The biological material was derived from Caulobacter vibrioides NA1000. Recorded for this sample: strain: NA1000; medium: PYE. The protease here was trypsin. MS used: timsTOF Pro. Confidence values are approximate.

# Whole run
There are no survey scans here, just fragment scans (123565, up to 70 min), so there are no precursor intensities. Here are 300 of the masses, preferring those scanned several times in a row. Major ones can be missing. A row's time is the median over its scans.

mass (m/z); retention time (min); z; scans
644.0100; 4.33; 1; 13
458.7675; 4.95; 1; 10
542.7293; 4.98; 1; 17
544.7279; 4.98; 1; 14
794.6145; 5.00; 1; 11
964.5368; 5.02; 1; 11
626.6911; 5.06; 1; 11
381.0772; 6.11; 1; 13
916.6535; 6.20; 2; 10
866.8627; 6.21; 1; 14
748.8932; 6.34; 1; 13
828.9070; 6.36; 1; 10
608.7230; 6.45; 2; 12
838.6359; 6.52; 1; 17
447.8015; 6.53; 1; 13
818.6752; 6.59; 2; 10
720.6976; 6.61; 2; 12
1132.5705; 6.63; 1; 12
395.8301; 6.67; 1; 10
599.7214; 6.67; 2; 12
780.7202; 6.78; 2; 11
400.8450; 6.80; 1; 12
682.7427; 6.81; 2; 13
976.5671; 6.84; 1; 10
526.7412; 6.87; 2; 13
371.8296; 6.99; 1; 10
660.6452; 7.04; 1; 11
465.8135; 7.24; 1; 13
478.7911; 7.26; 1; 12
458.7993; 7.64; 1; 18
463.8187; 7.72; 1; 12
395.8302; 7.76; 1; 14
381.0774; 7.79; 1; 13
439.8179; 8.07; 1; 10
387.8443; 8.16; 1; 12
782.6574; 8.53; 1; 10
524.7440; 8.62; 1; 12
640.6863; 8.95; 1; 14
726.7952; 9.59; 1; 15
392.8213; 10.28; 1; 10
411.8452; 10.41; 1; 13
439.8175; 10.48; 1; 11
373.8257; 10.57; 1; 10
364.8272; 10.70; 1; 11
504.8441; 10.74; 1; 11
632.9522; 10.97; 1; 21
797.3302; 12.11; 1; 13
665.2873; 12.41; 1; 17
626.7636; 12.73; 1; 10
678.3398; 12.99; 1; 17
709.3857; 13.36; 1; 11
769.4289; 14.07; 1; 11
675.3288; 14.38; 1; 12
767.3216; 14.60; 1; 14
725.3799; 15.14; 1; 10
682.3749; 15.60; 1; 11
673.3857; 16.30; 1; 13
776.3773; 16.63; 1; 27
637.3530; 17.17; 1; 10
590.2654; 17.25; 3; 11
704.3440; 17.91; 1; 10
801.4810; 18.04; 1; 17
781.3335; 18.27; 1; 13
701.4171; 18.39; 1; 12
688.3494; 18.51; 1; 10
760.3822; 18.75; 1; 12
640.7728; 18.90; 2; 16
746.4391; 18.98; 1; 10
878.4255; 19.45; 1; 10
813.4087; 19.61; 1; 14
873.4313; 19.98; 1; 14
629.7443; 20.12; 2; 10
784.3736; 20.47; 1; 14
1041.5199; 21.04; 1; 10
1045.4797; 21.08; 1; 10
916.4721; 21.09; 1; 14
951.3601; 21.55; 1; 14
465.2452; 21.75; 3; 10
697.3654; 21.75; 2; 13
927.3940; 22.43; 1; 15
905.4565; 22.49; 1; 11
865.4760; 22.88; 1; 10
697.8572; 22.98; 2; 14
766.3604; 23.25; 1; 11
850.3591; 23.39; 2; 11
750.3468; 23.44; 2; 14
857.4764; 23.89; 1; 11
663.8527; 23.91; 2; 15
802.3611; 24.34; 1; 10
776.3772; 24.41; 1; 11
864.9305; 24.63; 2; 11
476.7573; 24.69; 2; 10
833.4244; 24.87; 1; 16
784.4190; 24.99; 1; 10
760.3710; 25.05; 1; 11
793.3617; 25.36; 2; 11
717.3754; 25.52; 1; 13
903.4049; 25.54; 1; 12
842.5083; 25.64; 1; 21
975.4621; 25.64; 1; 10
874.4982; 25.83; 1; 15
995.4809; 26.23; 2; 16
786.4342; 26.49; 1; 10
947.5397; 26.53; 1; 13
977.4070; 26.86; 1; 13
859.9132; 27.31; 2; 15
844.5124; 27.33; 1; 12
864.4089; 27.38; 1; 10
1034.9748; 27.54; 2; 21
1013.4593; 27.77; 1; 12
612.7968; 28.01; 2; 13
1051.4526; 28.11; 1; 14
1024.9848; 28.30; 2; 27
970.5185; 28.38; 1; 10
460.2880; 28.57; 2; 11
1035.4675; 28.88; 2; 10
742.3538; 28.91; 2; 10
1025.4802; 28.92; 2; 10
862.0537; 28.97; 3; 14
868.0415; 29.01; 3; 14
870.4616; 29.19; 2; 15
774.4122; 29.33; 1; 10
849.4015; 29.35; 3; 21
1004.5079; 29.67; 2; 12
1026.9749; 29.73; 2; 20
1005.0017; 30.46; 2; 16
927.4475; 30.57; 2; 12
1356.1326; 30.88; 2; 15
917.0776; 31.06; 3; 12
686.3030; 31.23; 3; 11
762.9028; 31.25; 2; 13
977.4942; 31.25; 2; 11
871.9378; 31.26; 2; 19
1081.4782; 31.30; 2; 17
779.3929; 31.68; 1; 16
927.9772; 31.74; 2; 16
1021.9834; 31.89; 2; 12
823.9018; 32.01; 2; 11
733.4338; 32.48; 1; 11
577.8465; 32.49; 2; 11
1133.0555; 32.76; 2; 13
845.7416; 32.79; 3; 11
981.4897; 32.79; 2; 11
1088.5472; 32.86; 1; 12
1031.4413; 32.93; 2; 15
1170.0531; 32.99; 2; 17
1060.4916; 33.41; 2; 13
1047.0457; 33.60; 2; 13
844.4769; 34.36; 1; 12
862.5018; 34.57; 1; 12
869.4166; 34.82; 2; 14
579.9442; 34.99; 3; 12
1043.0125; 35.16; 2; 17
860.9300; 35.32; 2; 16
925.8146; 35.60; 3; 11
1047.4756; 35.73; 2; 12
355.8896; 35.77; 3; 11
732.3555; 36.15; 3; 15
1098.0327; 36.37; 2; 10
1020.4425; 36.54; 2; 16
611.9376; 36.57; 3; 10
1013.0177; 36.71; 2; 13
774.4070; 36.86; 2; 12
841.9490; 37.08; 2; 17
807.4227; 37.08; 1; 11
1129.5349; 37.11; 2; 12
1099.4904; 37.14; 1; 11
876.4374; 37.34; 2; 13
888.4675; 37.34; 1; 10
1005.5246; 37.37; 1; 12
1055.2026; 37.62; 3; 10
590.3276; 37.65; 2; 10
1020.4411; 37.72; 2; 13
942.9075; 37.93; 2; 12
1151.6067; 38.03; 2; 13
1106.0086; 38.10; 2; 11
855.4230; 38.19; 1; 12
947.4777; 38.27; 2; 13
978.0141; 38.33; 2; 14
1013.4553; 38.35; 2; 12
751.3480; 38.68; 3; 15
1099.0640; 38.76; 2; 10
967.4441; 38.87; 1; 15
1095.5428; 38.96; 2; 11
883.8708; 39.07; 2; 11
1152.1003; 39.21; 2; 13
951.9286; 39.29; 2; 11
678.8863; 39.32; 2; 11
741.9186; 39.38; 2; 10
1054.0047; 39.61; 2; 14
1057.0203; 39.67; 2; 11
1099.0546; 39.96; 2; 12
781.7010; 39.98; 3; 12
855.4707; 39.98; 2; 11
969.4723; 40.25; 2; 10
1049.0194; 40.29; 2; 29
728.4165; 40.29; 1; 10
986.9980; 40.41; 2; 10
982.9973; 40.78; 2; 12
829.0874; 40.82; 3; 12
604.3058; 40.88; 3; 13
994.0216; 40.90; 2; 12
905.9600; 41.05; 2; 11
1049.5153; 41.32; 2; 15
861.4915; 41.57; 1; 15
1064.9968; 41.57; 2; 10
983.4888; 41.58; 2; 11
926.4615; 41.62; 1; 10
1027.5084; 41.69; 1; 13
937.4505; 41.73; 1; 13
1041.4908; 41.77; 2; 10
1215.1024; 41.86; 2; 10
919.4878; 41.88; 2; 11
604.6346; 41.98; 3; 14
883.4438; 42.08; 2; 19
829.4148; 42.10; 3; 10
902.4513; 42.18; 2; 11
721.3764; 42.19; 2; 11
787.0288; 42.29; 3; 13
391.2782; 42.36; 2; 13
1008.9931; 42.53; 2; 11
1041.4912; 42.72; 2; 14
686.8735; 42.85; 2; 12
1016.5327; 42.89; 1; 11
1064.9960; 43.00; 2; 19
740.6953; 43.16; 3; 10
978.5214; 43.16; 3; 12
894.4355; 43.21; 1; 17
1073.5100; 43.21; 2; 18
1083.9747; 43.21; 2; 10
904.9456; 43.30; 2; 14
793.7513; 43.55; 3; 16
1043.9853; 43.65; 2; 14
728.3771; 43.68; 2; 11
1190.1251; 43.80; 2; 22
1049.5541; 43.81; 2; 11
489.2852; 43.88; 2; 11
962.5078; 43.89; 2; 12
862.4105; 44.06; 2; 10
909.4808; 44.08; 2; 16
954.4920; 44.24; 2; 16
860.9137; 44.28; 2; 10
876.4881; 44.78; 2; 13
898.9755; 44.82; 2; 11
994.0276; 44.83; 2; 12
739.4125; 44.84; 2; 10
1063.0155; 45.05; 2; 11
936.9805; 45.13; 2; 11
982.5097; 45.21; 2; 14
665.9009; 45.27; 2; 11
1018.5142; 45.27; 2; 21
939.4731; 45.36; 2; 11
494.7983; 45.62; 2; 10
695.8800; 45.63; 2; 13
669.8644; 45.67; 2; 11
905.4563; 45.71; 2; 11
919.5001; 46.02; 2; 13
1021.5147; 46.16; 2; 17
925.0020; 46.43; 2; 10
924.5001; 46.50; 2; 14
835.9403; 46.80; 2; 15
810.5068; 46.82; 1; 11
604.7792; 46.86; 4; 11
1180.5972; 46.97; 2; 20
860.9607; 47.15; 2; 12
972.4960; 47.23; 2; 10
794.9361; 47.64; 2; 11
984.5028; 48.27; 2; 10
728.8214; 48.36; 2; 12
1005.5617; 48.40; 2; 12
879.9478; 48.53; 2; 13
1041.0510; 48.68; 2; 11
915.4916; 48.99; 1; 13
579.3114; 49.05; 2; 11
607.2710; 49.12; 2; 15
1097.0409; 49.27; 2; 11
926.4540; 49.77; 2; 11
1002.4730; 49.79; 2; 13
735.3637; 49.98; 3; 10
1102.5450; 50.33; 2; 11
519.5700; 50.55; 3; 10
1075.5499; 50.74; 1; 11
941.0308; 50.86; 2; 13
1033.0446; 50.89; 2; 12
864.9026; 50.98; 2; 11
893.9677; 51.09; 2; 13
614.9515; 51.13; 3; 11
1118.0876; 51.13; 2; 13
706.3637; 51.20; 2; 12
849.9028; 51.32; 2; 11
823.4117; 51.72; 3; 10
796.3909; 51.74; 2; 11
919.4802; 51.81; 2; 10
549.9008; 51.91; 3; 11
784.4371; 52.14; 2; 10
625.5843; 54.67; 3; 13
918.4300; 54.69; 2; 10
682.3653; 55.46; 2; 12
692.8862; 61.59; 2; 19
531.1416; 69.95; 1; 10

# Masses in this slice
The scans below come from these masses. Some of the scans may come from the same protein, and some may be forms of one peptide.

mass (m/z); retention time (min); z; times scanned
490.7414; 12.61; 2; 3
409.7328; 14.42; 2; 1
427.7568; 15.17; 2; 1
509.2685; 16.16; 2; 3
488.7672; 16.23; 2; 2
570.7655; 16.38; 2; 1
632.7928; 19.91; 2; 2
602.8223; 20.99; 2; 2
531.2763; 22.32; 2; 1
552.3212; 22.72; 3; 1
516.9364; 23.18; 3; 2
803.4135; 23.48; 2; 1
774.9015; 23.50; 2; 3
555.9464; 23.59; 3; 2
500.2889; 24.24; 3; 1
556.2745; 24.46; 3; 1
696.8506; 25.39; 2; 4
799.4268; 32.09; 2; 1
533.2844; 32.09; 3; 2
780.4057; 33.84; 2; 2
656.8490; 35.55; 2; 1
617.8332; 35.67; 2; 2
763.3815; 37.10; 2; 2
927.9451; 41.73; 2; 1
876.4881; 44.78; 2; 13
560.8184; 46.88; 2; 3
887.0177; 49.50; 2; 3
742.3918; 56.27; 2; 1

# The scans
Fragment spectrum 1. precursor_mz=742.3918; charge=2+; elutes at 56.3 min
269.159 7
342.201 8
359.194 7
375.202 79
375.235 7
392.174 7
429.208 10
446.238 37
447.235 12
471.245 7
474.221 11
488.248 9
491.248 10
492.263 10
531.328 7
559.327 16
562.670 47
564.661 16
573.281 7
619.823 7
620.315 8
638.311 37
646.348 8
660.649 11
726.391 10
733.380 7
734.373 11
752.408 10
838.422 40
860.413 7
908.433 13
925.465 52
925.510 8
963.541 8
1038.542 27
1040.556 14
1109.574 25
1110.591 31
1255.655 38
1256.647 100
Leading candidate: NLFALSSLFTNKE - 0.99
Protein: NAD(P) transhydrogenase subunit alpha part 1 (CCNA_03414, A0A0H3CC88)
Peak assignments:
269.159 7 none
342.201 8 none
359.194 7 internal-ALSS
375.202 79 b(3)+
375.235 7 none
392.174 7 none
429.208 10 b(4)-NH3+
446.238 37 b(4)+
447.235 12 none
471.245 7 none
474.221 11 y(4)-NH3+
488.248 9 none
491.248 10 y(4)+
492.263 10 none
531.328 7 a(5)+
559.327 16 b(5)+
562.670 47 none
564.661 16 none
573.281 7 none
619.823 7 y(11)-H2O++
620.315 8 y(5)-H2O+
638.311 37 y(5)+
646.348 8 b(6)+
660.649 11 none
726.391 10 none
733.380 7 b(7)+
734.373 11 y(6)-NH3+
752.408 10 none
838.422 40 y(7)+
860.413 7 none
908.433 13 y(8)-NH3+
925.465 52 y(8)+
925.510 8 none
963.541 8 none
1038.542 27 y(9)+
1040.556 14 none
1109.574 25 y(10)+
1110.591 31 none
1255.655 38 none
1256.647 100 y(11)+

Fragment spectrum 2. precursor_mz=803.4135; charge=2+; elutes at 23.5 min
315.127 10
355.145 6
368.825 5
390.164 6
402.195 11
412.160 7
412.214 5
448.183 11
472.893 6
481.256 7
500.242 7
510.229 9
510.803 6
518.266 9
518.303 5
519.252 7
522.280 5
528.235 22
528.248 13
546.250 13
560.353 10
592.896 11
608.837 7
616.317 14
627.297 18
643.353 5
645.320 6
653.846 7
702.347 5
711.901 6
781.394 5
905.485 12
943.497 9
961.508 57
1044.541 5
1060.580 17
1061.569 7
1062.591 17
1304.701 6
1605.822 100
Leading candidate: SGSASGVVGSAADSLK[+57.0215]R - 0.35; else anything else - 0.65
Protein: PspA/IM30 family regulatory protein (CCNA_02447, A0A0H3CC43), if the peptide is right
Peak assignments:
315.127 10 none
355.145 6 none
368.825 5 none
390.164 6 b(5)+
402.195 11 none
412.160 7 none
412.214 5 none
448.183 11 none
472.893 6 none
481.256 7 y(9)++
500.242 7 none
510.229 9 none
510.803 6 none
518.266 9 none
518.303 5 none
519.252 7 none
522.280 5 y(10)-NH3++
528.235 22 b(7)-H2O+
528.248 13 none
546.250 13 b(7)+
560.353 10 y(4)+
592.896 11 none
608.837 7 y(12)++
616.317 14 none
627.297 18 none
643.353 5 y(13)-H2O++
645.320 6 b(8)+
653.846 7 none
702.347 5 b(9)+
711.901 6 none
781.394 5 none
905.485 12 none
943.497 9 y(9)-H2O+
961.508 57 y(9)+
1044.541 5 none
1060.580 17 y(10)+
1061.569 7 none
1062.591 17 none
1304.701 6 none
1605.822 100 precursor+

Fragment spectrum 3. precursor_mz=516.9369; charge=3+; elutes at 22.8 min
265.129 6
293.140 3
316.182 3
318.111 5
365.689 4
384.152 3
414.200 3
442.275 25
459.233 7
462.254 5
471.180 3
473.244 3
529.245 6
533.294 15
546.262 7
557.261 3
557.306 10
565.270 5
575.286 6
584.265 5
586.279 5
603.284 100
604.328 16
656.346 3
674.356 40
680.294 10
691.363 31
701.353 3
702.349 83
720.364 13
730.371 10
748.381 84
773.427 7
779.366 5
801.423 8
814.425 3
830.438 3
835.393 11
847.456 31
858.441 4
Leading candidate: RSGSASGVVGSAADSLK - 0.99
Protein: PspA/IM30 family regulatory protein (CCNA_02447, A0A0H3CC43)
Peak assignments:
265.129 6 none
293.140 3 b(7)-H2O++
316.182 3 none
318.111 5 none
365.689 4 y(8)-H2O++
384.152 3 none
414.200 3 none
442.275 25 none
459.233 7 b(5)+
462.254 5 y(4)+
471.180 3 none
473.244 3 b(11)++
529.245 6 b(6)-NH3+
533.294 15 y(5)+
546.262 7 b(6)+
557.261 3 none
557.306 10 none
565.270 5 none
575.286 6 a(7)+
584.265 5 none
586.279 5 none
603.284 100 b(7)+
604.328 16 y(6)+
656.346 3 none
674.356 40 a(8)+
680.294 10 none
691.363 31 y(7)+
701.353 3 none
702.349 83 b(8)+
720.364 13 none
730.371 10 y(8)-H2O+
748.381 84 y(8)+
773.427 7 a(9)+
779.366 5 none
801.423 8 b(9)+
814.425 3 none
830.438 3 y(9)-NH3+
835.393 11 none
847.456 31 y(9)+
858.441 4 b(10)+

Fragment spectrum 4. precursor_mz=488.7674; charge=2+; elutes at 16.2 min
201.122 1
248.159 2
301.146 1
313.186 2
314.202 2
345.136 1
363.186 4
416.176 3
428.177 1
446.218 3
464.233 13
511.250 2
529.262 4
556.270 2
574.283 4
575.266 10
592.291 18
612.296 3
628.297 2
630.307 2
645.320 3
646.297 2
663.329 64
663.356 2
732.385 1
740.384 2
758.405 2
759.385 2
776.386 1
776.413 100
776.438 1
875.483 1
Leading candidate: TVIAQTDTK - 0.99
Protein: PspA/IM30 family regulatory protein (CCNA_02447, A0A0H3CC43)
Peak assignments:
201.122 1 b(2)+
248.159 2 y(2)+
301.146 1 none
313.186 2 internal-IAQ
314.202 2 b(3)+
345.136 1 internal-QTD
363.186 4 y(3)+
416.176 3 internal-AQTD
428.177 1 none
446.218 3 y(4)-H2O+
464.233 13 y(4)+
511.250 2 none
529.262 4 none
556.270 2 none
574.283 4 y(5)-H2O+
575.266 10 y(5)-NH3+
592.291 18 y(5)+
612.296 3 none
628.297 2 none
630.307 2 none
645.320 3 y(6)-H2O+
646.297 2 y(6)-NH3+
663.329 64 y(6)+
663.356 2 none
732.385 1 none
740.384 2 none
758.405 2 y(7)-H2O+
759.385 2 y(7)-NH3+
776.386 1 none
776.413 100 y(7)+
776.438 1 none
875.483 1 y(8)+

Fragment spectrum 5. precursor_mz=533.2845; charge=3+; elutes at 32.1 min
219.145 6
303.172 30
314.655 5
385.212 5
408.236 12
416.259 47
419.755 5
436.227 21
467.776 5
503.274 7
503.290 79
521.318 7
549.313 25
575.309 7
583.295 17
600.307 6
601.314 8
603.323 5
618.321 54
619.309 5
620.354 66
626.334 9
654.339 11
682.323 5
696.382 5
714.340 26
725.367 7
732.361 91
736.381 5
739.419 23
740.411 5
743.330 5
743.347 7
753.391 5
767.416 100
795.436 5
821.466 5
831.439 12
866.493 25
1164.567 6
Leading candidate: IANHLAFVNDSLAGR - 0.99
Protein: glutathione transferase (CCNA_03185, A0A0H3CBN5)
Peak assignments:
219.145 6 none
303.172 30 y(3)+
314.655 5 none
385.212 5 none
408.236 12 a(4)+
416.259 47 y(4)+
419.755 5 none
436.227 21 b(4)+
467.776 5 none
503.274 7 none
503.290 79 y(5)+
521.318 7 a(5)+
549.313 25 b(5)+
575.309 7 none
583.295 17 b(11)-NH3++
600.307 6 y(6)-H2O+
601.314 8 none
603.323 5 b(6)-NH3+
618.321 54 y(6)+
619.309 5 none
620.354 66 b(6)+
626.334 9 none
654.339 11 none
682.323 5 none
696.382 5 none
714.340 26 y(7)-H2O+
725.367 7 none
732.361 91 y(7)+
736.381 5 none
739.419 23 a(7)+
740.411 5 none
743.330 5 none
743.347 7 none
753.391 5 none
767.416 100 b(7)+
795.436 5 none
821.466 5 none
831.439 12 y(8)+
866.493 25 b(8)+
1164.567 6 b(11)-H2O+

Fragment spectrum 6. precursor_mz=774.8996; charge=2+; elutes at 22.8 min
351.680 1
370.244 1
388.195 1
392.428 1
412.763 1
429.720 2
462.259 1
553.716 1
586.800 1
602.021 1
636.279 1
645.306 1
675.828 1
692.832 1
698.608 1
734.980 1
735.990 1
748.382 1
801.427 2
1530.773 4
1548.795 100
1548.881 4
The same neutral mass as scan 3, at another charge and at about the same time. Recurring here: scan 3's b(9)+, y(4)+ and y(8)+.
Leading candidate: RSGSASGVVGSAADSLK - 0.90
Protein: PspA/IM30 family regulatory protein (CCNA_02447, A0A0H3CC43)
Peak assignments:
351.680 1 b(8)++
370.244 1 none
388.195 1 b(4)+
392.428 1 none
412.763 1 none
429.720 2 b(10)++
462.259 1 y(4)+
553.716 1 none
586.800 1 none
602.021 1 none
636.279 1 none
645.306 1 b(15)++
675.828 1 none
692.832 1 b(16)-H2O++
698.608 1 none
734.980 1 none
735.990 1 none
748.382 1 y(8)+
801.427 2 b(9)+
1530.773 4 none
1548.795 100 precursor+
1548.881 4 none

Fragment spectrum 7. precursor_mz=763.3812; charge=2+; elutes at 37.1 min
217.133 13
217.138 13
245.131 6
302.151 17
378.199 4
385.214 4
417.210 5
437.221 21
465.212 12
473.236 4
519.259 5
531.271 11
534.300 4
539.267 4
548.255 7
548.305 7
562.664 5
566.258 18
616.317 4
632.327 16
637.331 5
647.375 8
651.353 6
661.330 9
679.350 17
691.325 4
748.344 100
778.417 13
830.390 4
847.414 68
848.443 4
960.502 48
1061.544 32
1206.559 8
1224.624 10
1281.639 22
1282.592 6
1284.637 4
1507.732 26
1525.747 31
Leading candidate: MIGYTLVGSNDLDK - 0.99
Protein: Glyoxalase family protein (CCNA_01038, A0A0H3C765)
Peak assignments:
217.133 13 none
217.138 13 a(2)+
245.131 6 b(2)+
302.151 17 b(3)+
378.199 4 internal-YTL
385.214 4 none
417.210 5 none
437.221 21 a(4)+
465.212 12 b(4)+
473.236 4 none
519.259 5 none
531.271 11 y(10)++
534.300 4 none
539.267 4 none
548.255 7 b(5)-H2O+
548.305 7 none
562.664 5 none
566.258 18 b(5)+
616.317 4 none
632.327 16 y(12)-H2O++
637.331 5 none
647.375 8 none
651.353 6 a(6)+
661.330 9 b(6)-H2O+
679.350 17 b(6)+
691.325 4 y(6)+
748.344 100 y(7)+
778.417 13 b(7)+
830.390 4 y(8)-NH3+
847.414 68 y(8)+
848.443 4 none
960.502 48 y(9)+
1061.544 32 y(10)+
1206.559 8 none
1224.624 10 y(11)+
1281.639 22 y(12)+
1282.592 6 none
1284.637 4 none
1507.732 26 none
1525.747 31 precursor+

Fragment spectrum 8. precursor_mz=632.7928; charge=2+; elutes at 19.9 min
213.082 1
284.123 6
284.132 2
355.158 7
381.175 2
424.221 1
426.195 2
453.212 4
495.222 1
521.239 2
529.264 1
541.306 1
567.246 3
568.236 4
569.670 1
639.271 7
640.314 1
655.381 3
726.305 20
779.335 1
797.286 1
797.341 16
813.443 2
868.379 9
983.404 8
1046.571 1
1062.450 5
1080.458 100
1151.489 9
Leading candidate: LAPDAASADYDR - 0.99
Protein: glutathione transferase (CCNA_03185, A0A0H3CBN5)
Peak assignments:
213.082 1 none
284.123 6 internal-APD
284.132 2 none
355.158 7 internal-APDA
381.175 2 none
424.221 1 none
426.195 2 none
453.212 4 y(3)+
495.222 1 none
521.239 2 none
529.264 1 none
541.306 1 none
567.246 3 y(11)-H2O++
568.236 4 y(4)+
569.670 1 none
639.271 7 y(5)+
640.314 1 none
655.381 3 none
726.305 20 y(6)+
779.335 1 y(7)-H2O+
797.286 1 none
797.341 16 y(7)+
813.443 2 none
868.379 9 y(8)+
983.404 8 y(9)+
1046.571 1 none
1062.450 5 y(10)-H2O+
1080.458 100 y(10)+
1151.489 9 y(11)+

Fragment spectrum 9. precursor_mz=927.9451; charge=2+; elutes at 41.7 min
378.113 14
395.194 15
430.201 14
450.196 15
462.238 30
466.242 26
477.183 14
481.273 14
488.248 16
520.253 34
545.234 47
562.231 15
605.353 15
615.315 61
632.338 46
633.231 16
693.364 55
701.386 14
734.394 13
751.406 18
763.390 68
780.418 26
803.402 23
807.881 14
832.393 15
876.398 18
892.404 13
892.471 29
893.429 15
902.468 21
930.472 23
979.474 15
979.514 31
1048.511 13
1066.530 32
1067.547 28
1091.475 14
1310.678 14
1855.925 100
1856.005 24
Leading candidate: AQVMDMLSSQANLAGYR - 0.90
Protein: NAD(P) transhydrogenase subunit alpha part 1 (CCNA_03414, A0A0H3CC88)
Peak assignments:
378.113 14 none
395.194 15 none
430.201 14 none
450.196 15 none
462.238 30 none
466.242 26 y(4)+
477.183 14 internal-VMDM
481.273 14 none
488.248 16 none
520.253 34 none
545.234 47 b(5)+
562.231 15 none
605.353 15 none
615.315 61 none
632.338 46 none
633.231 16 none
693.364 55 y(6)+
701.386 14 none
734.394 13 none
751.406 18 none
763.390 68 none
780.418 26 none
803.402 23 none
807.881 14 none
832.393 15 none
876.398 18 b(8)+
892.404 13 none
892.471 29 y(8)+
893.429 15 none
902.468 21 none
930.472 23 none
979.474 15 none
979.514 31 y(9)+
1048.511 13 y(10)-H2O+
1066.530 32 y(10)+
1067.547 28 none
1091.475 14 b(10)+
1310.678 14 y(12)+
1855.925 100 none
1856.005 24 none

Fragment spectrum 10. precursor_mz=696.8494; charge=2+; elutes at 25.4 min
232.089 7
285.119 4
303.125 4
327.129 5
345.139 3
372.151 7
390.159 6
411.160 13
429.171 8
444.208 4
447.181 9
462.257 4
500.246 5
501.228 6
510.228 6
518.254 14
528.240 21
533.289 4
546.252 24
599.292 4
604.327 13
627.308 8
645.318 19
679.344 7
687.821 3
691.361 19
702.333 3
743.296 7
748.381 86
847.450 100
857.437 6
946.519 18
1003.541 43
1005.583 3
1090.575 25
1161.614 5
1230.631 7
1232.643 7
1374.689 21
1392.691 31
Against scan 6, this peptide measures about 156.10 Da lighter. Shared peaks include scan 6's y(4)+ and y(8)+. Moved by the same mass: that scan's b(4)+ to 232.089 (b(3)+ here), b(9)+ to 645.318 (b(8)+ here).
Leading candidate: SGSASGVVGSAADSLK - 0.99
Protein: PspA/IM30 family regulatory protein (CCNA_02447, A0A0H3CC43)
Peak assignments:
232.089 7 b(3)+
285.119 4 b(4)-H2O+
303.125 4 b(4)+
327.129 5 none
345.139 3 internal-SAAD
372.151 7 b(5)-H2O+
390.159 6 b(5)+
411.160 13 none
429.171 8 b(6)-H2O+
444.208 4 none
447.181 9 b(6)+
462.257 4 y(4)+
500.246 5 none
501.228 6 none
510.228 6 none
518.254 14 a(7)+
528.240 21 b(7)-H2O+
533.289 4 y(5)+
546.252 24 b(7)+
599.292 4 none
604.327 13 y(6)+
627.308 8 b(8)-H2O+
645.318 19 b(8)+
679.344 7 none
687.821 3 none
691.361 19 y(7)+
702.333 3 b(9)+
743.296 7 none
748.381 86 y(8)+
847.450 100 y(9)+
857.437 6 none
946.519 18 y(10)+
1003.541 43 y(11)+
1005.583 3 none
1090.575 25 y(12)+
1161.614 5 y(13)+
1230.631 7 y(14)-H2O+
1232.643 7 none
1374.689 21 none
1392.691 31 precursor+

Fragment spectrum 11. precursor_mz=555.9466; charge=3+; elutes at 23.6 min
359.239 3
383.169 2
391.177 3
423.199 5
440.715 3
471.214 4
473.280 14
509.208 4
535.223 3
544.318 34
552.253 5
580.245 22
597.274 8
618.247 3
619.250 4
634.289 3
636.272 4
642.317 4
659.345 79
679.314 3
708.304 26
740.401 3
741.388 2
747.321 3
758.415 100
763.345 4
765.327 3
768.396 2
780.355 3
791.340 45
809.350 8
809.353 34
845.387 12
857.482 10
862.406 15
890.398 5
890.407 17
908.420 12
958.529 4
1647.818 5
Leading candidate: GAAHDGAQTVVDANALR - 0.99
Protein: PspA/IM30 family regulatory protein (CCNA_02447, A0A0H3CC43)
Peak assignments:
359.239 3 y(3)+
383.169 2 none
391.177 3 none
423.199 5 none
440.715 3 none
471.214 4 none
473.280 14 y(4)+
509.208 4 b(6)+
535.223 3 none
544.318 34 y(5)+
552.253 5 a(7)+
580.245 22 b(7)+
597.274 8 b(13)++
618.247 3 none
619.250 4 none
634.289 3 none
636.272 4 none
642.317 4 y(6)-NH3+
659.345 79 y(6)+
679.314 3 none
708.304 26 b(8)+
740.401 3 y(7)-H2O+
741.388 2 y(7)-NH3+
747.321 3 none
758.415 100 y(7)+
763.345 4 none
765.327 3 none
768.396 2 none
780.355 3 none
791.340 45 b(9)-H2O+
809.350 8 none
809.353 34 b(9)+
845.387 12 none
857.482 10 y(8)+
862.406 15 none
890.398 5 none
890.407 17 b(10)-H2O+
908.420 12 b(10)+
958.529 4 y(9)+
1647.818 5 none

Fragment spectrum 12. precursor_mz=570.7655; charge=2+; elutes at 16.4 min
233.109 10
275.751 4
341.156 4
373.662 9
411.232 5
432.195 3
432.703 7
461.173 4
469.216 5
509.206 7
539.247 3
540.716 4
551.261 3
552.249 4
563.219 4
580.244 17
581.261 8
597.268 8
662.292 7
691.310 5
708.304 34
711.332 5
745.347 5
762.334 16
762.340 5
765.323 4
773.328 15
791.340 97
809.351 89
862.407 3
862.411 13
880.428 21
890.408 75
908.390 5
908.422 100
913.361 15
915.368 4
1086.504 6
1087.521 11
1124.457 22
Relative to scan 11, this peptide measures about 525.30 Da lighter. The peaks in common include that scan's b(6)+, b(7)+, b(8)+, b(9)+ and b(10)+. Shifted by that mass: scan 11's y(7)+ to 233.109 (y(2)+ here).
Leading candidate: GAAHDGAQTVVD - 0.85; else anything else - 0.15
Protein: PspA/IM30 family regulatory protein (CCNA_02447, A0A0H3CC43)
Peak assignments:
233.109 10 y(2)+
275.751 4 none
341.156 4 none
373.662 9 none
411.232 5 none
432.195 3 none
432.703 7 none
461.173 4 none
469.216 5 none
509.206 7 b(6)+
539.247 3 none
540.716 4 none
551.261 3 none
552.249 4 a(7)+
563.219 4 none
580.244 17 b(7)+
581.261 8 none
597.268 8 none
662.292 7 none
691.310 5 none
708.304 34 b(8)+
711.332 5 none
745.347 5 none
762.334 16 none
762.340 5 none
765.323 4 none
773.328 15 none
791.340 97 b(9)-H2O+
809.351 89 b(9)+
862.407 3 none
862.411 13 none
880.428 21 a(10)+
890.408 75 b(10)-H2O+
908.390 5 none
908.422 100 b(10)+
913.361 15 none
915.368 4 none
1086.504 6 none
1087.521 11 none
1124.457 22 none

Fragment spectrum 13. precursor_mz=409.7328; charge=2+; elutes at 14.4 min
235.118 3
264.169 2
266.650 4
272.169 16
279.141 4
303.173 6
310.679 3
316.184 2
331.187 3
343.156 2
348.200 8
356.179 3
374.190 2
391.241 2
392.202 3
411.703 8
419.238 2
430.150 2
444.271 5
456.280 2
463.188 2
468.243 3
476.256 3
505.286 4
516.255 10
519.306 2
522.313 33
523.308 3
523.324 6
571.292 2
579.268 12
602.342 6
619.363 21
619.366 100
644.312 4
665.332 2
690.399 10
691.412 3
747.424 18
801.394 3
Leading candidate: AGAPLHPR - 0.99
Protein: glutathione transferase (CCNA_03185, A0A0H3CBN5)
Peak assignments:
235.118 3 internal-HP
264.169 2 none
266.650 4 none
272.169 16 y(2)+
279.141 4 b(4)-H2O+
303.173 6 none
310.679 3 none
316.184 2 none
331.187 3 none
343.156 2 none
348.200 8 internal-PLH
356.179 3 none
374.190 2 none
391.241 2 none
392.202 3 y(3)-NH3+
411.703 8 none
419.238 2 internal-APLH
430.150 2 none
444.271 5 none
456.280 2 none
463.188 2 none
468.243 3 none
476.256 3 none
505.286 4 y(4)-NH3+
516.255 10 none
519.306 2 none
522.313 33 y(4)+
523.308 3 none
523.324 6 none
571.292 2 none
579.268 12 none
602.342 6 y(5)-NH3+
619.363 21 none
619.366 100 y(5)+
644.312 4 none
665.332 2 none
690.399 10 y(6)+
691.412 3 none
747.424 18 y(7)+
801.394 3 none

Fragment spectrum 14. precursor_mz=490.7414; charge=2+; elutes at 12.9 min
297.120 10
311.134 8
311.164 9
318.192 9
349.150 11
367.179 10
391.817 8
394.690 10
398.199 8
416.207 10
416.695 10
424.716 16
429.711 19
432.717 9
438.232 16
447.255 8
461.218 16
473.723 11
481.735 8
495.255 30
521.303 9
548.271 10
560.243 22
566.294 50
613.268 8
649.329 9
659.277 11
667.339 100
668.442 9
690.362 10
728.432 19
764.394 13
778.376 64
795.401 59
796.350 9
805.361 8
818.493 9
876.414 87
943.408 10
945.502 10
Leading candidate: NAQTAGGYAK - 0.99
Protein: NAD(P) transhydrogenase subunit alpha part 1 (CCNA_03414, A0A0H3CC88)
Peak assignments:
297.120 10 b(3)-NH3+
311.134 8 none
311.164 9 none
318.192 9 none
349.150 11 internal-AGGY
367.179 10 none
391.817 8 none
394.690 10 none
398.199 8 y(8)++
416.207 10 none
416.695 10 none
424.716 16 y(9)-H2O++
429.711 19 none
432.717 9 none
438.232 16 y(4)+
447.255 8 none
461.218 16 none
473.723 11 none
481.735 8 precursor-H2O++
495.255 30 y(5)+
521.303 9 none
548.271 10 none
560.243 22 none
566.294 50 y(6)+
613.268 8 none
649.329 9 y(7)-H2O+
659.277 11 none
667.339 100 y(7)+
668.442 9 none
690.362 10 none
728.432 19 none
764.394 13 none
778.376 64 y(8)-NH3+
795.401 59 y(8)+
796.350 9 none
805.361 8 none
818.493 9 none
876.414 87 none
943.408 10 none
945.502 10 none

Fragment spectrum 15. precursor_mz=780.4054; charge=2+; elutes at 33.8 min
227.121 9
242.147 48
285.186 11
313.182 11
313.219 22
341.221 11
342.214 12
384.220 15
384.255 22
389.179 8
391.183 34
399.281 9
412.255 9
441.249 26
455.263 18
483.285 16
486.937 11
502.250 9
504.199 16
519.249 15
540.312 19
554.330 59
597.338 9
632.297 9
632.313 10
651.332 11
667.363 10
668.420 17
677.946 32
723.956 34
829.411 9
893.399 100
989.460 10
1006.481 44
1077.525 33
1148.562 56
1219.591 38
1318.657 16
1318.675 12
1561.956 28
Leading candidate: GAIVAAALNPYQDKE - 0.99
Protein: NAD(P) transhydrogenase subunit alpha part 1 (CCNA_03414, A0A0H3CC88)
Peak assignments:
227.121 9 none
242.147 48 b(3)+
285.186 11 none
313.182 11 none
313.219 22 none
341.221 11 b(4)+
342.214 12 none
384.220 15 none
384.255 22 none
389.179 8 internal-PYQ
391.183 34 y(3)+
399.281 9 none
412.255 9 b(5)+
441.249 26 none
455.263 18 none
483.285 16 b(6)+
486.937 11 none
502.250 9 none
504.199 16 none
519.249 15 y(4)+
540.312 19 none
554.330 59 b(7)+
597.338 9 none
632.297 9 none
632.313 10 none
651.332 11 y(12)-NH3++
667.363 10 none
668.420 17 none
677.946 32 none
723.956 34 none
829.411 9 none
893.399 100 y(7)+
989.460 10 y(8)-NH3+
1006.481 44 y(8)+
1077.525 33 y(9)+
1148.562 56 y(10)+
1219.591 38 y(11)+
1318.657 16 y(12)+
1318.675 12 none
1561.956 28 none

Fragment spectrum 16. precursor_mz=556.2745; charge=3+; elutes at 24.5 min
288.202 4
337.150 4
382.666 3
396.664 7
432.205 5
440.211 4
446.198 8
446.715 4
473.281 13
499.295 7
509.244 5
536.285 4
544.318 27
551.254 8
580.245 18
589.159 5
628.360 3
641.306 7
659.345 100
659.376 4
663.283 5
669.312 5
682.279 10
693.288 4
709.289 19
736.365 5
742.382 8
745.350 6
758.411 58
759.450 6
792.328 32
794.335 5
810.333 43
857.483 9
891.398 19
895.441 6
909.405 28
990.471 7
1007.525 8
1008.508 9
Compared with scan 11, the neutral mass is about 0.98 Da heavier. The peaks in common include that scan's b(7)+, y(4)+, y(5)+, y(6)+, y(7)+ and y(8)+. Moved by the same mass: that scan's b(8)+ to 709.289, b(9)+ to 810.333, b(10)+ to 909.405.
Leading candidate: GAAHDGAQ[+0.9840]TVVDANALR - 0.99
Protein: PspA/IM30 family regulatory protein (CCNA_02447, A0A0H3CC43)
Peak assignments:
288.202 4 y(2)+
337.150 4 none
382.666 3 none
396.664 7 b(9)-H2O++
432.205 5 none
440.211 4 none
446.198 8 b(10)-H2O++
446.715 4 none
473.281 13 y(4)+
499.295 7 none
509.244 5 none
536.285 4 none
544.318 27 y(5)+
551.254 8 none
580.245 18 b(7)+
589.159 5 none
628.360 3 none
641.306 7 none
659.345 100 y(6)+
659.376 4 none
663.283 5 none
669.312 5 none
682.279 10 none
693.288 4 none
709.289 19 b(8)+
736.365 5 none
742.382 8 none
745.350 6 none
758.411 58 y(7)+
759.450 6 none
792.328 32 b(9)-H2O+
794.335 5 none
810.333 43 b(9)+
857.483 9 y(8)+
891.398 19 b(10)-H2O+
895.441 6 none
909.405 28 b(10)+
990.471 7 b(11)-H2O+
1007.525 8 none
1008.508 9 none

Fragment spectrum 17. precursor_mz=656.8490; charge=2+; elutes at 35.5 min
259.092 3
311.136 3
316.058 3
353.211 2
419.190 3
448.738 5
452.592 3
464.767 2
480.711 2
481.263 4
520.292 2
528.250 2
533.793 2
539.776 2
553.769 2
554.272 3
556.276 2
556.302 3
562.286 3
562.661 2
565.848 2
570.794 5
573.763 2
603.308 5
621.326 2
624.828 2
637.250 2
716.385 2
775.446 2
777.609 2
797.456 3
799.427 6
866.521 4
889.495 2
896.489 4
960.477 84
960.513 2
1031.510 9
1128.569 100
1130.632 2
Leading candidate: ALPAPM[+15.9949]LAIEDR - 0.99
Protein: PspA/IM30 family regulatory protein (CCNA_02447, A0A0H3CC43)
Peak assignments:
259.092 3 none
311.136 3 none
316.058 3 none
353.211 2 b(4)+
419.190 3 y(3)+
448.738 5 none
452.592 3 none
464.767 2 none
480.711 2 none
481.263 4 none
520.292 2 none
528.250 2 none
533.793 2 none
539.776 2 none
553.769 2 none
554.272 3 none
556.276 2 y(10)-NH3++
556.302 3 none
562.286 3 none
562.661 2 none
565.848 2 none
570.794 5 none
573.763 2 none
603.308 5 y(5)+
621.326 2 y(11)++
624.828 2 none
637.250 2 none
716.385 2 y(6)+
775.446 2 none
777.609 2 none
797.456 3 none
799.427 6 y(7)-CH4SO+
866.521 4 none
889.495 2 none
896.489 4 none
960.477 84 y(8)+
960.513 2 none
1031.510 9 y(9)+
1128.569 100 y(10)+
1130.632 2 none

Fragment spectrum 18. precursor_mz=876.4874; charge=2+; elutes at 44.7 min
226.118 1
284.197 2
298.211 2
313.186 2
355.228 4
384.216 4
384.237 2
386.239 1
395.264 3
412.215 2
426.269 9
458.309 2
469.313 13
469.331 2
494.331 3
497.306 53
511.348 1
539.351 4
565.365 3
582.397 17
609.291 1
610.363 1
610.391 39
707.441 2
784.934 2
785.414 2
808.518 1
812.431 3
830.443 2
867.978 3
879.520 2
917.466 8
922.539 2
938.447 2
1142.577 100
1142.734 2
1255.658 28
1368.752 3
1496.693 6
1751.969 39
Leading candidate: LAAAGILPGASGAEDVLAR - 0.90
Protein: PspA/IM30 family regulatory protein (CCNA_02447, A0A0H3CC43)
Peak assignments:
226.118 1 internal-PGA
284.197 2 internal-GIL
298.211 2 none
313.186 2 internal-AAGI
355.228 4 none
384.216 4 none
384.237 2 none
386.239 1 none
395.264 3 none
412.215 2 none
426.269 9 none
458.309 2 y(4)+
469.313 13 a(6)+
469.331 2 none
494.331 3 none
497.306 53 b(6)+
511.348 1 none
539.351 4 none
565.365 3 none
582.397 17 a(7)+
609.291 1 none
610.363 1 none
610.391 39 b(7)+
707.441 2 b(8)+
784.934 2 none
785.414 2 none
808.518 1 none
812.431 3 y(8)-H2O+
830.443 2 y(8)+
867.978 3 precursor-NH3++
879.520 2 none
917.466 8 y(9)+
922.539 2 b(11)+
938.447 2 none
1142.577 100 y(12)+
1142.734 2 none
1255.658 28 y(13)+
1368.752 3 y(14)+
1496.693 6 none
1751.969 39 precursor+

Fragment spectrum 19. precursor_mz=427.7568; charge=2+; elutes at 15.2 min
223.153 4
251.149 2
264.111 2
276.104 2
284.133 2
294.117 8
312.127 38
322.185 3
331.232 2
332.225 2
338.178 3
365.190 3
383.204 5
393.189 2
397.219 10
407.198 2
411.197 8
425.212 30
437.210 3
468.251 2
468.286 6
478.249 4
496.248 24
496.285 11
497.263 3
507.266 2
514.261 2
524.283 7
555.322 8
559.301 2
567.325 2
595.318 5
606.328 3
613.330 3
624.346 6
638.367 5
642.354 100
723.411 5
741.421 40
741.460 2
Leading candidate: LVSSHIAK - 0.99
Protein: NAD(P) transhydrogenase subunit alpha part 1 (CCNA_03414, A0A0H3CC88)
Peak assignments:
223.153 4 internal-HI-CO
251.149 2 internal-HI
264.111 2 none
276.104 2 none
284.133 2 none
294.117 8 internal-SSH-H2O
312.127 38 internal-SSH
322.185 3 internal-HIA
331.232 2 y(3)+
332.225 2 none
338.178 3 internal-SHI
365.190 3 none
383.204 5 none
393.189 2 none
397.219 10 none
407.198 2 none
411.197 8 internal-VSSH
425.212 30 internal-SSHI
437.210 3 none
468.251 2 none
468.286 6 y(4)+
478.249 4 none
496.248 24 none
496.285 11 a(5)+
497.263 3 none
507.266 2 none
514.261 2 none
524.283 7 b(5)+
555.322 8 y(5)+
559.301 2 none
567.325 2 none
595.318 5 none
606.328 3 none
613.330 3 none
624.346 6 y(6)-H2O+
638.367 5 none
642.354 100 y(6)+
723.411 5 y(7)-H2O+
741.421 40 y(7)+
741.460 2 none

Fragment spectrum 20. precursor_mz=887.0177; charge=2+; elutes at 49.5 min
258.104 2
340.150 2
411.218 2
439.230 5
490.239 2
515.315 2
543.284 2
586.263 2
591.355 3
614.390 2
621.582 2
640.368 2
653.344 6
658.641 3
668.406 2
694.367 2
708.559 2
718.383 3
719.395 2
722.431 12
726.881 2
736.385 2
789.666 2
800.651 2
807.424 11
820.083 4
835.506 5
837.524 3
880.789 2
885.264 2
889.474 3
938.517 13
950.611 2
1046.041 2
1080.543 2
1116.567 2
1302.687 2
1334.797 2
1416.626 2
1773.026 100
Leading candidate: [-17.0265]-QDIVITTALIPGRPAPK - 0.90
Protein: NAD(P) transhydrogenase subunit alpha part 1 (CCNA_03414, A0A0H3CC88)
Peak assignments:
258.104 2 none
340.150 2 b(3)+
411.218 2 none
439.230 5 none
490.239 2 none
515.315 2 none
543.284 2 none
586.263 2 none
591.355 3 none
614.390 2 none
621.582 2 none
640.368 2 none
653.344 6 b(6)+
658.641 3 none
668.406 2 none
694.367 2 none
708.559 2 none
718.383 3 none
719.395 2 none
722.431 12 y(7)+
726.881 2 none
736.385 2 b(7)-H2O+
789.666 2 none
800.651 2 none
807.424 11 b(8)-H2O+
820.083 4 none
835.506 5 y(8)+
837.524 3 none
880.789 2 none
885.264 2 none
889.474 3 none
938.517 13 b(9)+
950.611 2 none
1046.041 2 none
1080.543 2 none
1116.567 2 none
1302.687 2 none
1334.797 2 y(13)+
1416.626 2 none
1773.026 100 precursor+

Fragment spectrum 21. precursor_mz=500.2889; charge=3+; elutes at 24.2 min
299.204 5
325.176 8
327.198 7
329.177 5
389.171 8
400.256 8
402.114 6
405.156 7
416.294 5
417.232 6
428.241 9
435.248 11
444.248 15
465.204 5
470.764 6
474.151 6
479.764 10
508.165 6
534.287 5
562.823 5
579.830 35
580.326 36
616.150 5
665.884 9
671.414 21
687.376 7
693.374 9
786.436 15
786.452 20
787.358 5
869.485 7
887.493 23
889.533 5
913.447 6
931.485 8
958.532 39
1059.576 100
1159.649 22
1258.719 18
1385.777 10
Leading candidate: LGAVVTATDVRPATK - 0.99
Protein: NAD(P) transhydrogenase subunit alpha part 1 (CCNA_03414, A0A0H3CC88)
Peak assignments:
299.204 5 none
325.176 8 none
327.198 7 none
329.177 5 none
389.171 8 none
400.256 8 none
402.114 6 none
405.156 7 none
416.294 5 none
417.232 6 none
428.241 9 none
435.248 11 y(8)-H2O++
444.248 15 y(8)++
465.204 5 none
470.764 6 y(9)-H2O++
474.151 6 none
479.764 10 y(9)++
508.165 6 none
534.287 5 none
562.823 5 none
579.830 35 y(11)++
580.326 36 none
616.150 5 none
665.884 9 none
671.414 21 y(6)+
687.376 7 none
693.374 9 none
786.436 15 none
786.452 20 y(7)+
787.358 5 none
869.485 7 y(8)-H2O+
887.493 23 y(8)+
889.533 5 none
913.447 6 none
931.485 8 none
958.532 39 y(9)+
1059.576 100 y(10)+
1159.649 22 none
1258.719 18 none
1385.777 10 y(14)+

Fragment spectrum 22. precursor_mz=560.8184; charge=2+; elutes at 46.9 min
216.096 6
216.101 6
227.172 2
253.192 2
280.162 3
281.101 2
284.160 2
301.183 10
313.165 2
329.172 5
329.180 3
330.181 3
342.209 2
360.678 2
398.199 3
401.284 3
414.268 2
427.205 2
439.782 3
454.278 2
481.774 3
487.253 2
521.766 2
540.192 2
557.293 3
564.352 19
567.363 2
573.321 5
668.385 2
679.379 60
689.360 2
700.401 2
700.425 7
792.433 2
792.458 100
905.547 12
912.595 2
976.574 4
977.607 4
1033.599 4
Leading candidate: SGAIIDYIIR - 0.99
Protein: glutathione transferase (CCNA_03185, A0A0H3CBN5)
Peak assignments:
216.096 6 b(3)+
216.101 6 none
227.172 2 none
253.192 2 none
280.162 3 none
281.101 2 none
284.160 2 none
301.183 10 a(4)+
313.165 2 none
329.172 5 none
329.180 3 b(4)+
330.181 3 none
342.209 2 none
360.678 2 none
398.199 3 none
401.284 3 y(3)+
414.268 2 none
427.205 2 none
439.782 3 none
454.278 2 none
481.774 3 none
487.253 2 none
521.766 2 none
540.192 2 none
557.293 3 b(6)+
564.352 19 y(4)+
567.363 2 none
573.321 5 none
668.385 2 none
679.379 60 y(5)+
689.360 2 none
700.401 2 none
700.425 7 none
792.433 2 none
792.458 100 y(6)+
905.547 12 y(7)+
912.595 2 none
976.574 4 y(8)+
977.607 4 none
1033.599 4 y(9)+

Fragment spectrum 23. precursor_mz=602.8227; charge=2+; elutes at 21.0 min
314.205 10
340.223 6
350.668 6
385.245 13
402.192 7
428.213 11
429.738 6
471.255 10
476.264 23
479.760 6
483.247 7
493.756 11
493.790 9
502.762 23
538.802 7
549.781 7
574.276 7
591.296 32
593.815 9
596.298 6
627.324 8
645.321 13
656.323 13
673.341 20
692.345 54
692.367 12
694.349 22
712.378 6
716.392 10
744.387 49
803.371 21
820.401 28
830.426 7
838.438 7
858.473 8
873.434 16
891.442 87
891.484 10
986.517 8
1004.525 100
Compared with scan 4, this peptide measures about 228.11 Da heavier. Recurring here: that scan's b(3)+. Moved by the same mass: scan 4's y(2)+ to 476.264 (y(4)+ here), y(3)+ to 591.296 (y(5)+ here), y(4)+ to 692.345 (y(6)+ here), y(5)+ to 820.401 (y(7)+ here), y(6)+ to 891.442 (y(8)+ here).
Leading candidate: TVIAQTDTKVE - 0.99
Protein: PspA/IM30 family regulatory protein (CCNA_02447, A0A0H3CC43)
Peak assignments:
314.205 10 b(3)+
340.223 6 none
350.668 6 none
385.245 13 b(4)+
402.192 7 y(7)-NH3++
428.213 11 none
429.738 6 none
471.255 10 b(9)-NH3++
476.264 23 y(4)+
479.760 6 b(9)++
483.247 7 none
493.756 11 y(9)-H2O++
493.790 9 none
502.762 23 y(9)++
538.802 7 none
549.781 7 none
574.276 7 y(5)-NH3+
591.296 32 y(5)+
593.815 9 precursor-H2O++
596.298 6 none
627.324 8 none
645.321 13 none
656.323 13 none
673.341 20 none
692.345 54 y(6)+
692.367 12 none
694.349 22 none
712.378 6 none
716.392 10 none
744.387 49 none
803.371 21 y(7)-NH3+
820.401 28 y(7)+
830.426 7 b(8)+
838.438 7 none
858.473 8 none
873.434 16 y(8)-H2O+
891.442 87 y(8)+
891.484 10 none
986.517 8 y(9)-H2O+
1004.525 100 y(9)+

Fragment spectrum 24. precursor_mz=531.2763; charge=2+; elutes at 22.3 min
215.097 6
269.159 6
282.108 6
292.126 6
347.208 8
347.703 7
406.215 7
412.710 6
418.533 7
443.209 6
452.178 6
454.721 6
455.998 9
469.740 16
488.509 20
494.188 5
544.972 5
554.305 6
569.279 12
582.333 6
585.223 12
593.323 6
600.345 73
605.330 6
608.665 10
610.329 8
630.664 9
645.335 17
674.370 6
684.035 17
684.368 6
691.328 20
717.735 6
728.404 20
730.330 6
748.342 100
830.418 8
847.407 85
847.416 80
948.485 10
Relative to scan 7, this peptide measures about 464.21 Da lighter. Shared peaks include scan 7's y(6)+, y(7)+ and y(8)+.
Leading candidate: TLVGSNDLDK - 0.85; else anything else - 0.15
Protein: Glyoxalase family protein (CCNA_01038, A0A0H3C765)
Peak assignments:
215.097 6 none
269.159 6 none
282.108 6 none
292.126 6 none
347.208 8 none
347.703 7 none
406.215 7 none
412.710 6 none
418.533 7 none
443.209 6 none
452.178 6 none
454.721 6 none
455.998 9 none
469.740 16 none
488.509 20 none
494.188 5 none
544.972 5 none
554.305 6 none
569.279 12 none
582.333 6 none
585.223 12 none
593.323 6 none
600.345 73 none
605.330 6 none
608.665 10 none
610.329 8 none
630.664 9 none
645.335 17 none
674.370 6 none
684.035 17 none
684.368 6 none
691.328 20 y(6)+
717.735 6 none
728.404 20 none
730.330 6 y(7)-H2O+
748.342 100 y(7)+
830.418 8 none
847.407 85 none
847.416 80 y(8)+
948.485 10 none

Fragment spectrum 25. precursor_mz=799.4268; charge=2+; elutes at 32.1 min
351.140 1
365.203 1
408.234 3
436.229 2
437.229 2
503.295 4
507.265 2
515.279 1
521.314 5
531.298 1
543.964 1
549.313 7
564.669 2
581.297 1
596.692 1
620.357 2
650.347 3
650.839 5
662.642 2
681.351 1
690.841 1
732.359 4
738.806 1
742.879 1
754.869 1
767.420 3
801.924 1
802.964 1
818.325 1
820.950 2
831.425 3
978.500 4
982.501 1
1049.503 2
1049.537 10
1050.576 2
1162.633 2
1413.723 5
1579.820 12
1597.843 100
The same neutral mass as scan 5, in a different charge state and at about the same time. Shared peaks include scan 5's b(4)+, b(5)+, b(6)+, b(7)+, y(5)+, y(7)+ and y(8)+.
Leading candidate: IANHLAFVNDSLAGR - 0.99
Protein: glutathione transferase (CCNA_03185, A0A0H3CBN5)
Peak assignments:
351.140 1 none
365.203 1 none
408.234 3 a(4)+
436.229 2 b(4)+
437.229 2 none
503.295 4 y(5)+
507.265 2 none
515.279 1 none
521.314 5 none
531.298 1 b(5)-H2O+
543.964 1 none
549.313 7 b(5)+
564.669 2 none
581.297 1 none
596.692 1 none
620.357 2 b(6)+
650.347 3 y(12)++
650.839 5 none
662.642 2 none
681.351 1 none
690.841 1 none
732.359 4 y(7)+
738.806 1 none
742.879 1 y(14)++
754.869 1 none
767.420 3 b(7)+
801.924 1 none
802.964 1 none
818.325 1 none
820.950 2 none
831.425 3 y(8)+
978.500 4 y(9)+
982.501 1 none
1049.503 2 none
1049.537 10 y(10)+
1050.576 2 none
1162.633 2 y(11)+
1413.723 5 y(13)+
1579.820 12 none
1597.843 100 precursor+

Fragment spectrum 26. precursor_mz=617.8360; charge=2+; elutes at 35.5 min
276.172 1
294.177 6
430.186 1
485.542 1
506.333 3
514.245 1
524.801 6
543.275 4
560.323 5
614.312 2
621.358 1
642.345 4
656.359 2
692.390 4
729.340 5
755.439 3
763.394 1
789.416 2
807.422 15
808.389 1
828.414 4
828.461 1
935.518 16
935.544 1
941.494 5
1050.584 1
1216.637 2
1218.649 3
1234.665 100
Leading candidate: DALKDADVLFK - 0.99
Protein: NAD(P) transhydrogenase subunit alpha part 1 (CCNA_03414, A0A0H3CC88)
Peak assignments:
276.172 1 y(2)-H2O+
294.177 6 y(2)+
430.186 1 none
485.542 1 none
506.333 3 y(4)+
514.245 1 none
524.801 6 y(9)++
543.275 4 b(5)+
560.323 5 y(10)++
614.312 2 b(6)+
621.358 1 y(5)+
642.345 4 none
656.359 2 none
692.390 4 y(6)+
729.340 5 b(7)+
755.439 3 none
763.394 1 none
789.416 2 y(7)-H2O+
807.422 15 y(7)+
808.389 1 none
828.414 4 b(8)+
828.461 1 none
935.518 16 y(8)+
935.544 1 none
941.494 5 b(9)+
1050.584 1 none
1216.637 2 none
1218.649 3 none
1234.665 100 precursor+

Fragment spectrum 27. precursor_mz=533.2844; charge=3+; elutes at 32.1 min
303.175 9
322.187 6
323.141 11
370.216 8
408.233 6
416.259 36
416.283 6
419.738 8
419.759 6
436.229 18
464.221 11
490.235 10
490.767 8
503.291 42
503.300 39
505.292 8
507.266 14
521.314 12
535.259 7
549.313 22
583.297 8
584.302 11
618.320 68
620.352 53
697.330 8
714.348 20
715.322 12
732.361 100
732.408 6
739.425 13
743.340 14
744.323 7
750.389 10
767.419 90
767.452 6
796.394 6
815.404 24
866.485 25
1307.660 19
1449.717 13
Same precursor as scan 5 and at about the same time. Shared peaks include that scan's b(6)+, b(7)+, b(8)+, y(3)+, y(4)+, y(5)+, y(6)+ and y(7)+.
Leading candidate: IANHLAFVNDSLAGR - 0.99
Protein: glutathione transferase (CCNA_03185, A0A0H3CBN5)
Peak assignments:
303.175 9 y(3)+
322.187 6 internal-HLA
323.141 11 none
370.216 8 none
408.233 6 a(4)+
416.259 36 y(4)+
416.283 6 none
419.738 8 none
419.759 6 none
436.229 18 b(4)+
464.221 11 none
490.235 10 none
490.767 8 b(9)++
503.291 42 y(5)+
503.300 39 none
505.292 8 none
507.266 14 none
521.314 12 a(5)+
535.259 7 none
549.313 22 b(5)+
583.297 8 none
584.302 11 none
618.320 68 y(6)+
620.352 53 b(6)+
697.330 8 none
714.348 20 y(7)-H2O+
715.322 12 none
732.361 100 y(7)+
732.408 6 none
739.425 13 a(7)+
743.340 14 none
744.323 7 none
750.389 10 b(7)-NH3+
767.419 90 b(7)+
767.452 6 none
796.394 6 none
815.404 24 none
866.485 25 b(8)+
1307.660 19 none
1449.717 13 none

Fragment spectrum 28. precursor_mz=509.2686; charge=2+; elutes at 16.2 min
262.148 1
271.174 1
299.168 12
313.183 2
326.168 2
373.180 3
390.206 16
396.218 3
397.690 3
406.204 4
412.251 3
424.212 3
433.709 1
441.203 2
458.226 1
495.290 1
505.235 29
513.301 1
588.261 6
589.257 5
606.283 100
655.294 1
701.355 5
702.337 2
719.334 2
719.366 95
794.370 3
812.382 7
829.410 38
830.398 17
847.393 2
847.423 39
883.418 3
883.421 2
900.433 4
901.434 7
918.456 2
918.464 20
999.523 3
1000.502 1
Leading candidate: VAQLTDQSR - 0.99
Protein: PspA/IM30 family regulatory protein (CCNA_02447, A0A0H3CC43)
Peak assignments:
262.148 1 y(2)+
271.174 1 a(3)+
299.168 12 b(3)+
313.183 2 internal-AQL
326.168 2 none
373.180 3 y(3)-NH3+
390.206 16 y(3)+
396.218 3 none
397.690 3 none
406.204 4 none
412.251 3 b(4)+
424.212 3 y(7)++
433.709 1 none
441.203 2 none
458.226 1 internal-QLTD
495.290 1 b(5)-H2O+
505.235 29 y(4)+
513.301 1 b(5)+
588.261 6 none
589.257 5 y(5)-NH3+
606.283 100 y(5)+
655.294 1 none
701.355 5 y(6)-H2O+
702.337 2 y(6)-NH3+
719.334 2 none
719.366 95 y(6)+
794.370 3 none
812.382 7 none
829.410 38 y(7)-H2O+
830.398 17 y(7)-NH3+
847.393 2 none
847.423 39 y(7)+
883.418 3 none
883.421 2 none
900.433 4 none
901.434 7 y(8)-NH3+
918.456 2 none
918.464 20 y(8)+
999.523 3 none
1000.502 1 none

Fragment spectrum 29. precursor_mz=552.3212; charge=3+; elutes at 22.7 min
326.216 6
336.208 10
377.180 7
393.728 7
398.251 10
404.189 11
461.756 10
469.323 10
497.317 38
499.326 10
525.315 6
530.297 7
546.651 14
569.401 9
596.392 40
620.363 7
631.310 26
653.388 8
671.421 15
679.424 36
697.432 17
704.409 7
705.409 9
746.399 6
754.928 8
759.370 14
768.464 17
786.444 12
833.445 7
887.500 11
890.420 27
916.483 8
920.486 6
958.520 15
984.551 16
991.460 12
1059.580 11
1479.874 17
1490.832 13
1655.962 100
Compared with scan 21, the neutral mass is about 156.10 Da heavier. Shared peaks include that scan's y(6)+, y(7)+, y(8)+, y(9)+ and y(10)+.
Leading candidate: RLGAVVTATDVRPATK - 0.99
Protein: NAD(P) transhydrogenase subunit alpha part 1 (CCNA_03414, A0A0H3CC88)
Peak assignments:
326.216 6 none
336.208 10 y(6)++
377.180 7 none
393.728 7 y(7)++
398.251 10 b(4)+
404.189 11 none
461.756 10 none
469.323 10 a(5)+
497.317 38 b(5)+
499.326 10 none
525.315 6 none
530.297 7 y(10)++
546.651 14 precursor-NH3+++
569.401 9 none
596.392 40 b(6)+
620.363 7 b(12)++
631.310 26 none
653.388 8 none
671.421 15 y(6)+
679.424 36 b(7)-H2O+
697.432 17 b(7)+
704.409 7 b(14)++
705.409 9 none
746.399 6 none
754.928 8 b(15)++
759.370 14 none
768.464 17 b(8)+
786.444 12 y(7)+
833.445 7 none
887.500 11 y(8)+
890.420 27 none
916.483 8 none
920.486 6 none
958.520 15 y(9)+
984.551 16 b(10)+
991.460 12 none
1059.580 11 y(10)+
1479.874 17 none
1490.832 13 b(15)-H2O+
1655.962 100 none

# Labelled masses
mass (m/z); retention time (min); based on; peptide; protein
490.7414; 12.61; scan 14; NAQTAGGYAK; NAD(P) transhydrogenase subunit alpha part 1 (A0A0H3CC88)
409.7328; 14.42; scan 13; AGAPLHPR; glutathione transferase (A0A0H3CBN5)
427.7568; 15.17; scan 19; LVSSHIAK; NAD(P) transhydrogenase subunit alpha part 1 (A0A0H3CC88)
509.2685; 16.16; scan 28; VAQLTDQSR; PspA/IM30 family regulatory protein (A0A0H3CC43)
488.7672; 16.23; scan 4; TVIAQTDTK; PspA/IM30 family regulatory protein (A0A0H3CC43)
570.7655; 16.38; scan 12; GAAHDGAQTVVD; PspA/IM30 family regulatory protein (A0A0H3CC43)
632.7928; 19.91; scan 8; LAPDAASADYDR; glutathione transferase (A0A0H3CBN5)
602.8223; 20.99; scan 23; TVIAQTDTKVE; PspA/IM30 family regulatory protein (A0A0H3CC43)
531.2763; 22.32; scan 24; TLVGSNDLDK; Glyoxalase family protein (A0A0H3C765)
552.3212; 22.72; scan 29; RLGAVVTATDVRPATK; NAD(P) transhydrogenase subunit alpha part 1 (A0A0H3CC88)
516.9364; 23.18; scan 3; RSGSASGVVGSAADSLK; PspA/IM30 family regulatory protein (A0A0H3CC43)
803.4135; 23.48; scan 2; SGSASGVVGSAADSLK[+57.0215]R (only a guess); PspA/IM30 family regulatory protein (A0A0H3CC43), if the peptide is right
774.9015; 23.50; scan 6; RSGSASGVVGSAADSLK; PspA/IM30 family regulatory protein (A0A0H3CC43)
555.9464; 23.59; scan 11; GAAHDGAQTVVDANALR; PspA/IM30 family regulatory protein (A0A0H3CC43)
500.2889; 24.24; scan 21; LGAVVTATDVRPATK; NAD(P) transhydrogenase subunit alpha part 1 (A0A0H3CC88)
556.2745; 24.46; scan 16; GAAHDGAQ[+0.9840]TVVDANALR; PspA/IM30 family regulatory protein (A0A0H3CC43)
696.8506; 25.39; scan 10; SGSASGVVGSAADSLK; PspA/IM30 family regulatory protein (A0A0H3CC43)
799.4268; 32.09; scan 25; IANHLAFVNDSLAGR; glutathione transferase (A0A0H3CBN5)
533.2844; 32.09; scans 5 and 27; IANHLAFVNDSLAGR; glutathione transferase (A0A0H3CBN5)
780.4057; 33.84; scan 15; GAIVAAALNPYQDKE; NAD(P) transhydrogenase subunit alpha part 1 (A0A0H3CC88)
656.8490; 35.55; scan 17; ALPAPM[+15.9949]LAIEDR; PspA/IM30 family regulatory protein (A0A0H3CC43)
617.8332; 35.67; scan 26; DALKDADVLFK; NAD(P) transhydrogenase subunit alpha part 1 (A0A0H3CC88)
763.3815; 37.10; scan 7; MIGYTLVGSNDLDK; Glyoxalase family protein (A0A0H3C765)
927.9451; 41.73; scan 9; AQVMDMLSSQANLAGYR; NAD(P) transhydrogenase subunit alpha part 1 (A0A0H3CC88)
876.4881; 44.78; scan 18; LAAAGILPGASGAEDVLAR; PspA/IM30 family regulatory protein (A0A0H3CC43)
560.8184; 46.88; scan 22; SGAIIDYIIR; glutathione transferase (A0A0H3CBN5)
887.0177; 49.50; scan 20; [-17.0265]-QDIVITTALIPGRPAPK; NAD(P) transhydrogenase subunit alpha part 1 (A0A0H3CC88)
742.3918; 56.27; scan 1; NLFALSSLFTNKE; NAD(P) transhydrogenase subunit alpha part 1 (A0A0H3CC88)

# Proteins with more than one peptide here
- Scans 1, 9, 14, 15, 19, 20, 21, 26 and 29: 9 peptides of NAD(P) transhydrogenase subunit alpha part 1 (CCNA_03414, A0A0H3CC88). These scans cover residues 66-76, 91-105, 129-145, 191-206, 226-235, 248-272 and 337-349 of its 380 residues.
- Scans 3, 4, 6, 10, 11, 12, 16, 17, 18, 23 and 28: 9 peptides of PspA/IM30 family regulatory protein (CCNA_02447, A0A0H3CC43). These scans cover residues 13-29, 63-71, 122-132, 157-173, 205-223 and 231-242 of its 252 residues. Scan 2 may belong here too.
- Scans 5, 8, 13, 22, 25 and 27: 4 peptides of glutathione transferase (CCNA_03185, A0A0H3CBN5). These scans cover residues 66-75, 82-93, 121-128 and 133-147 of its 208 residues.
- Scans 7 and 24: 2 peptides of Glyoxalase family protein (CCNA_01038, A0A0H3C765). These scans cover residues 1-14 of its 129 residues.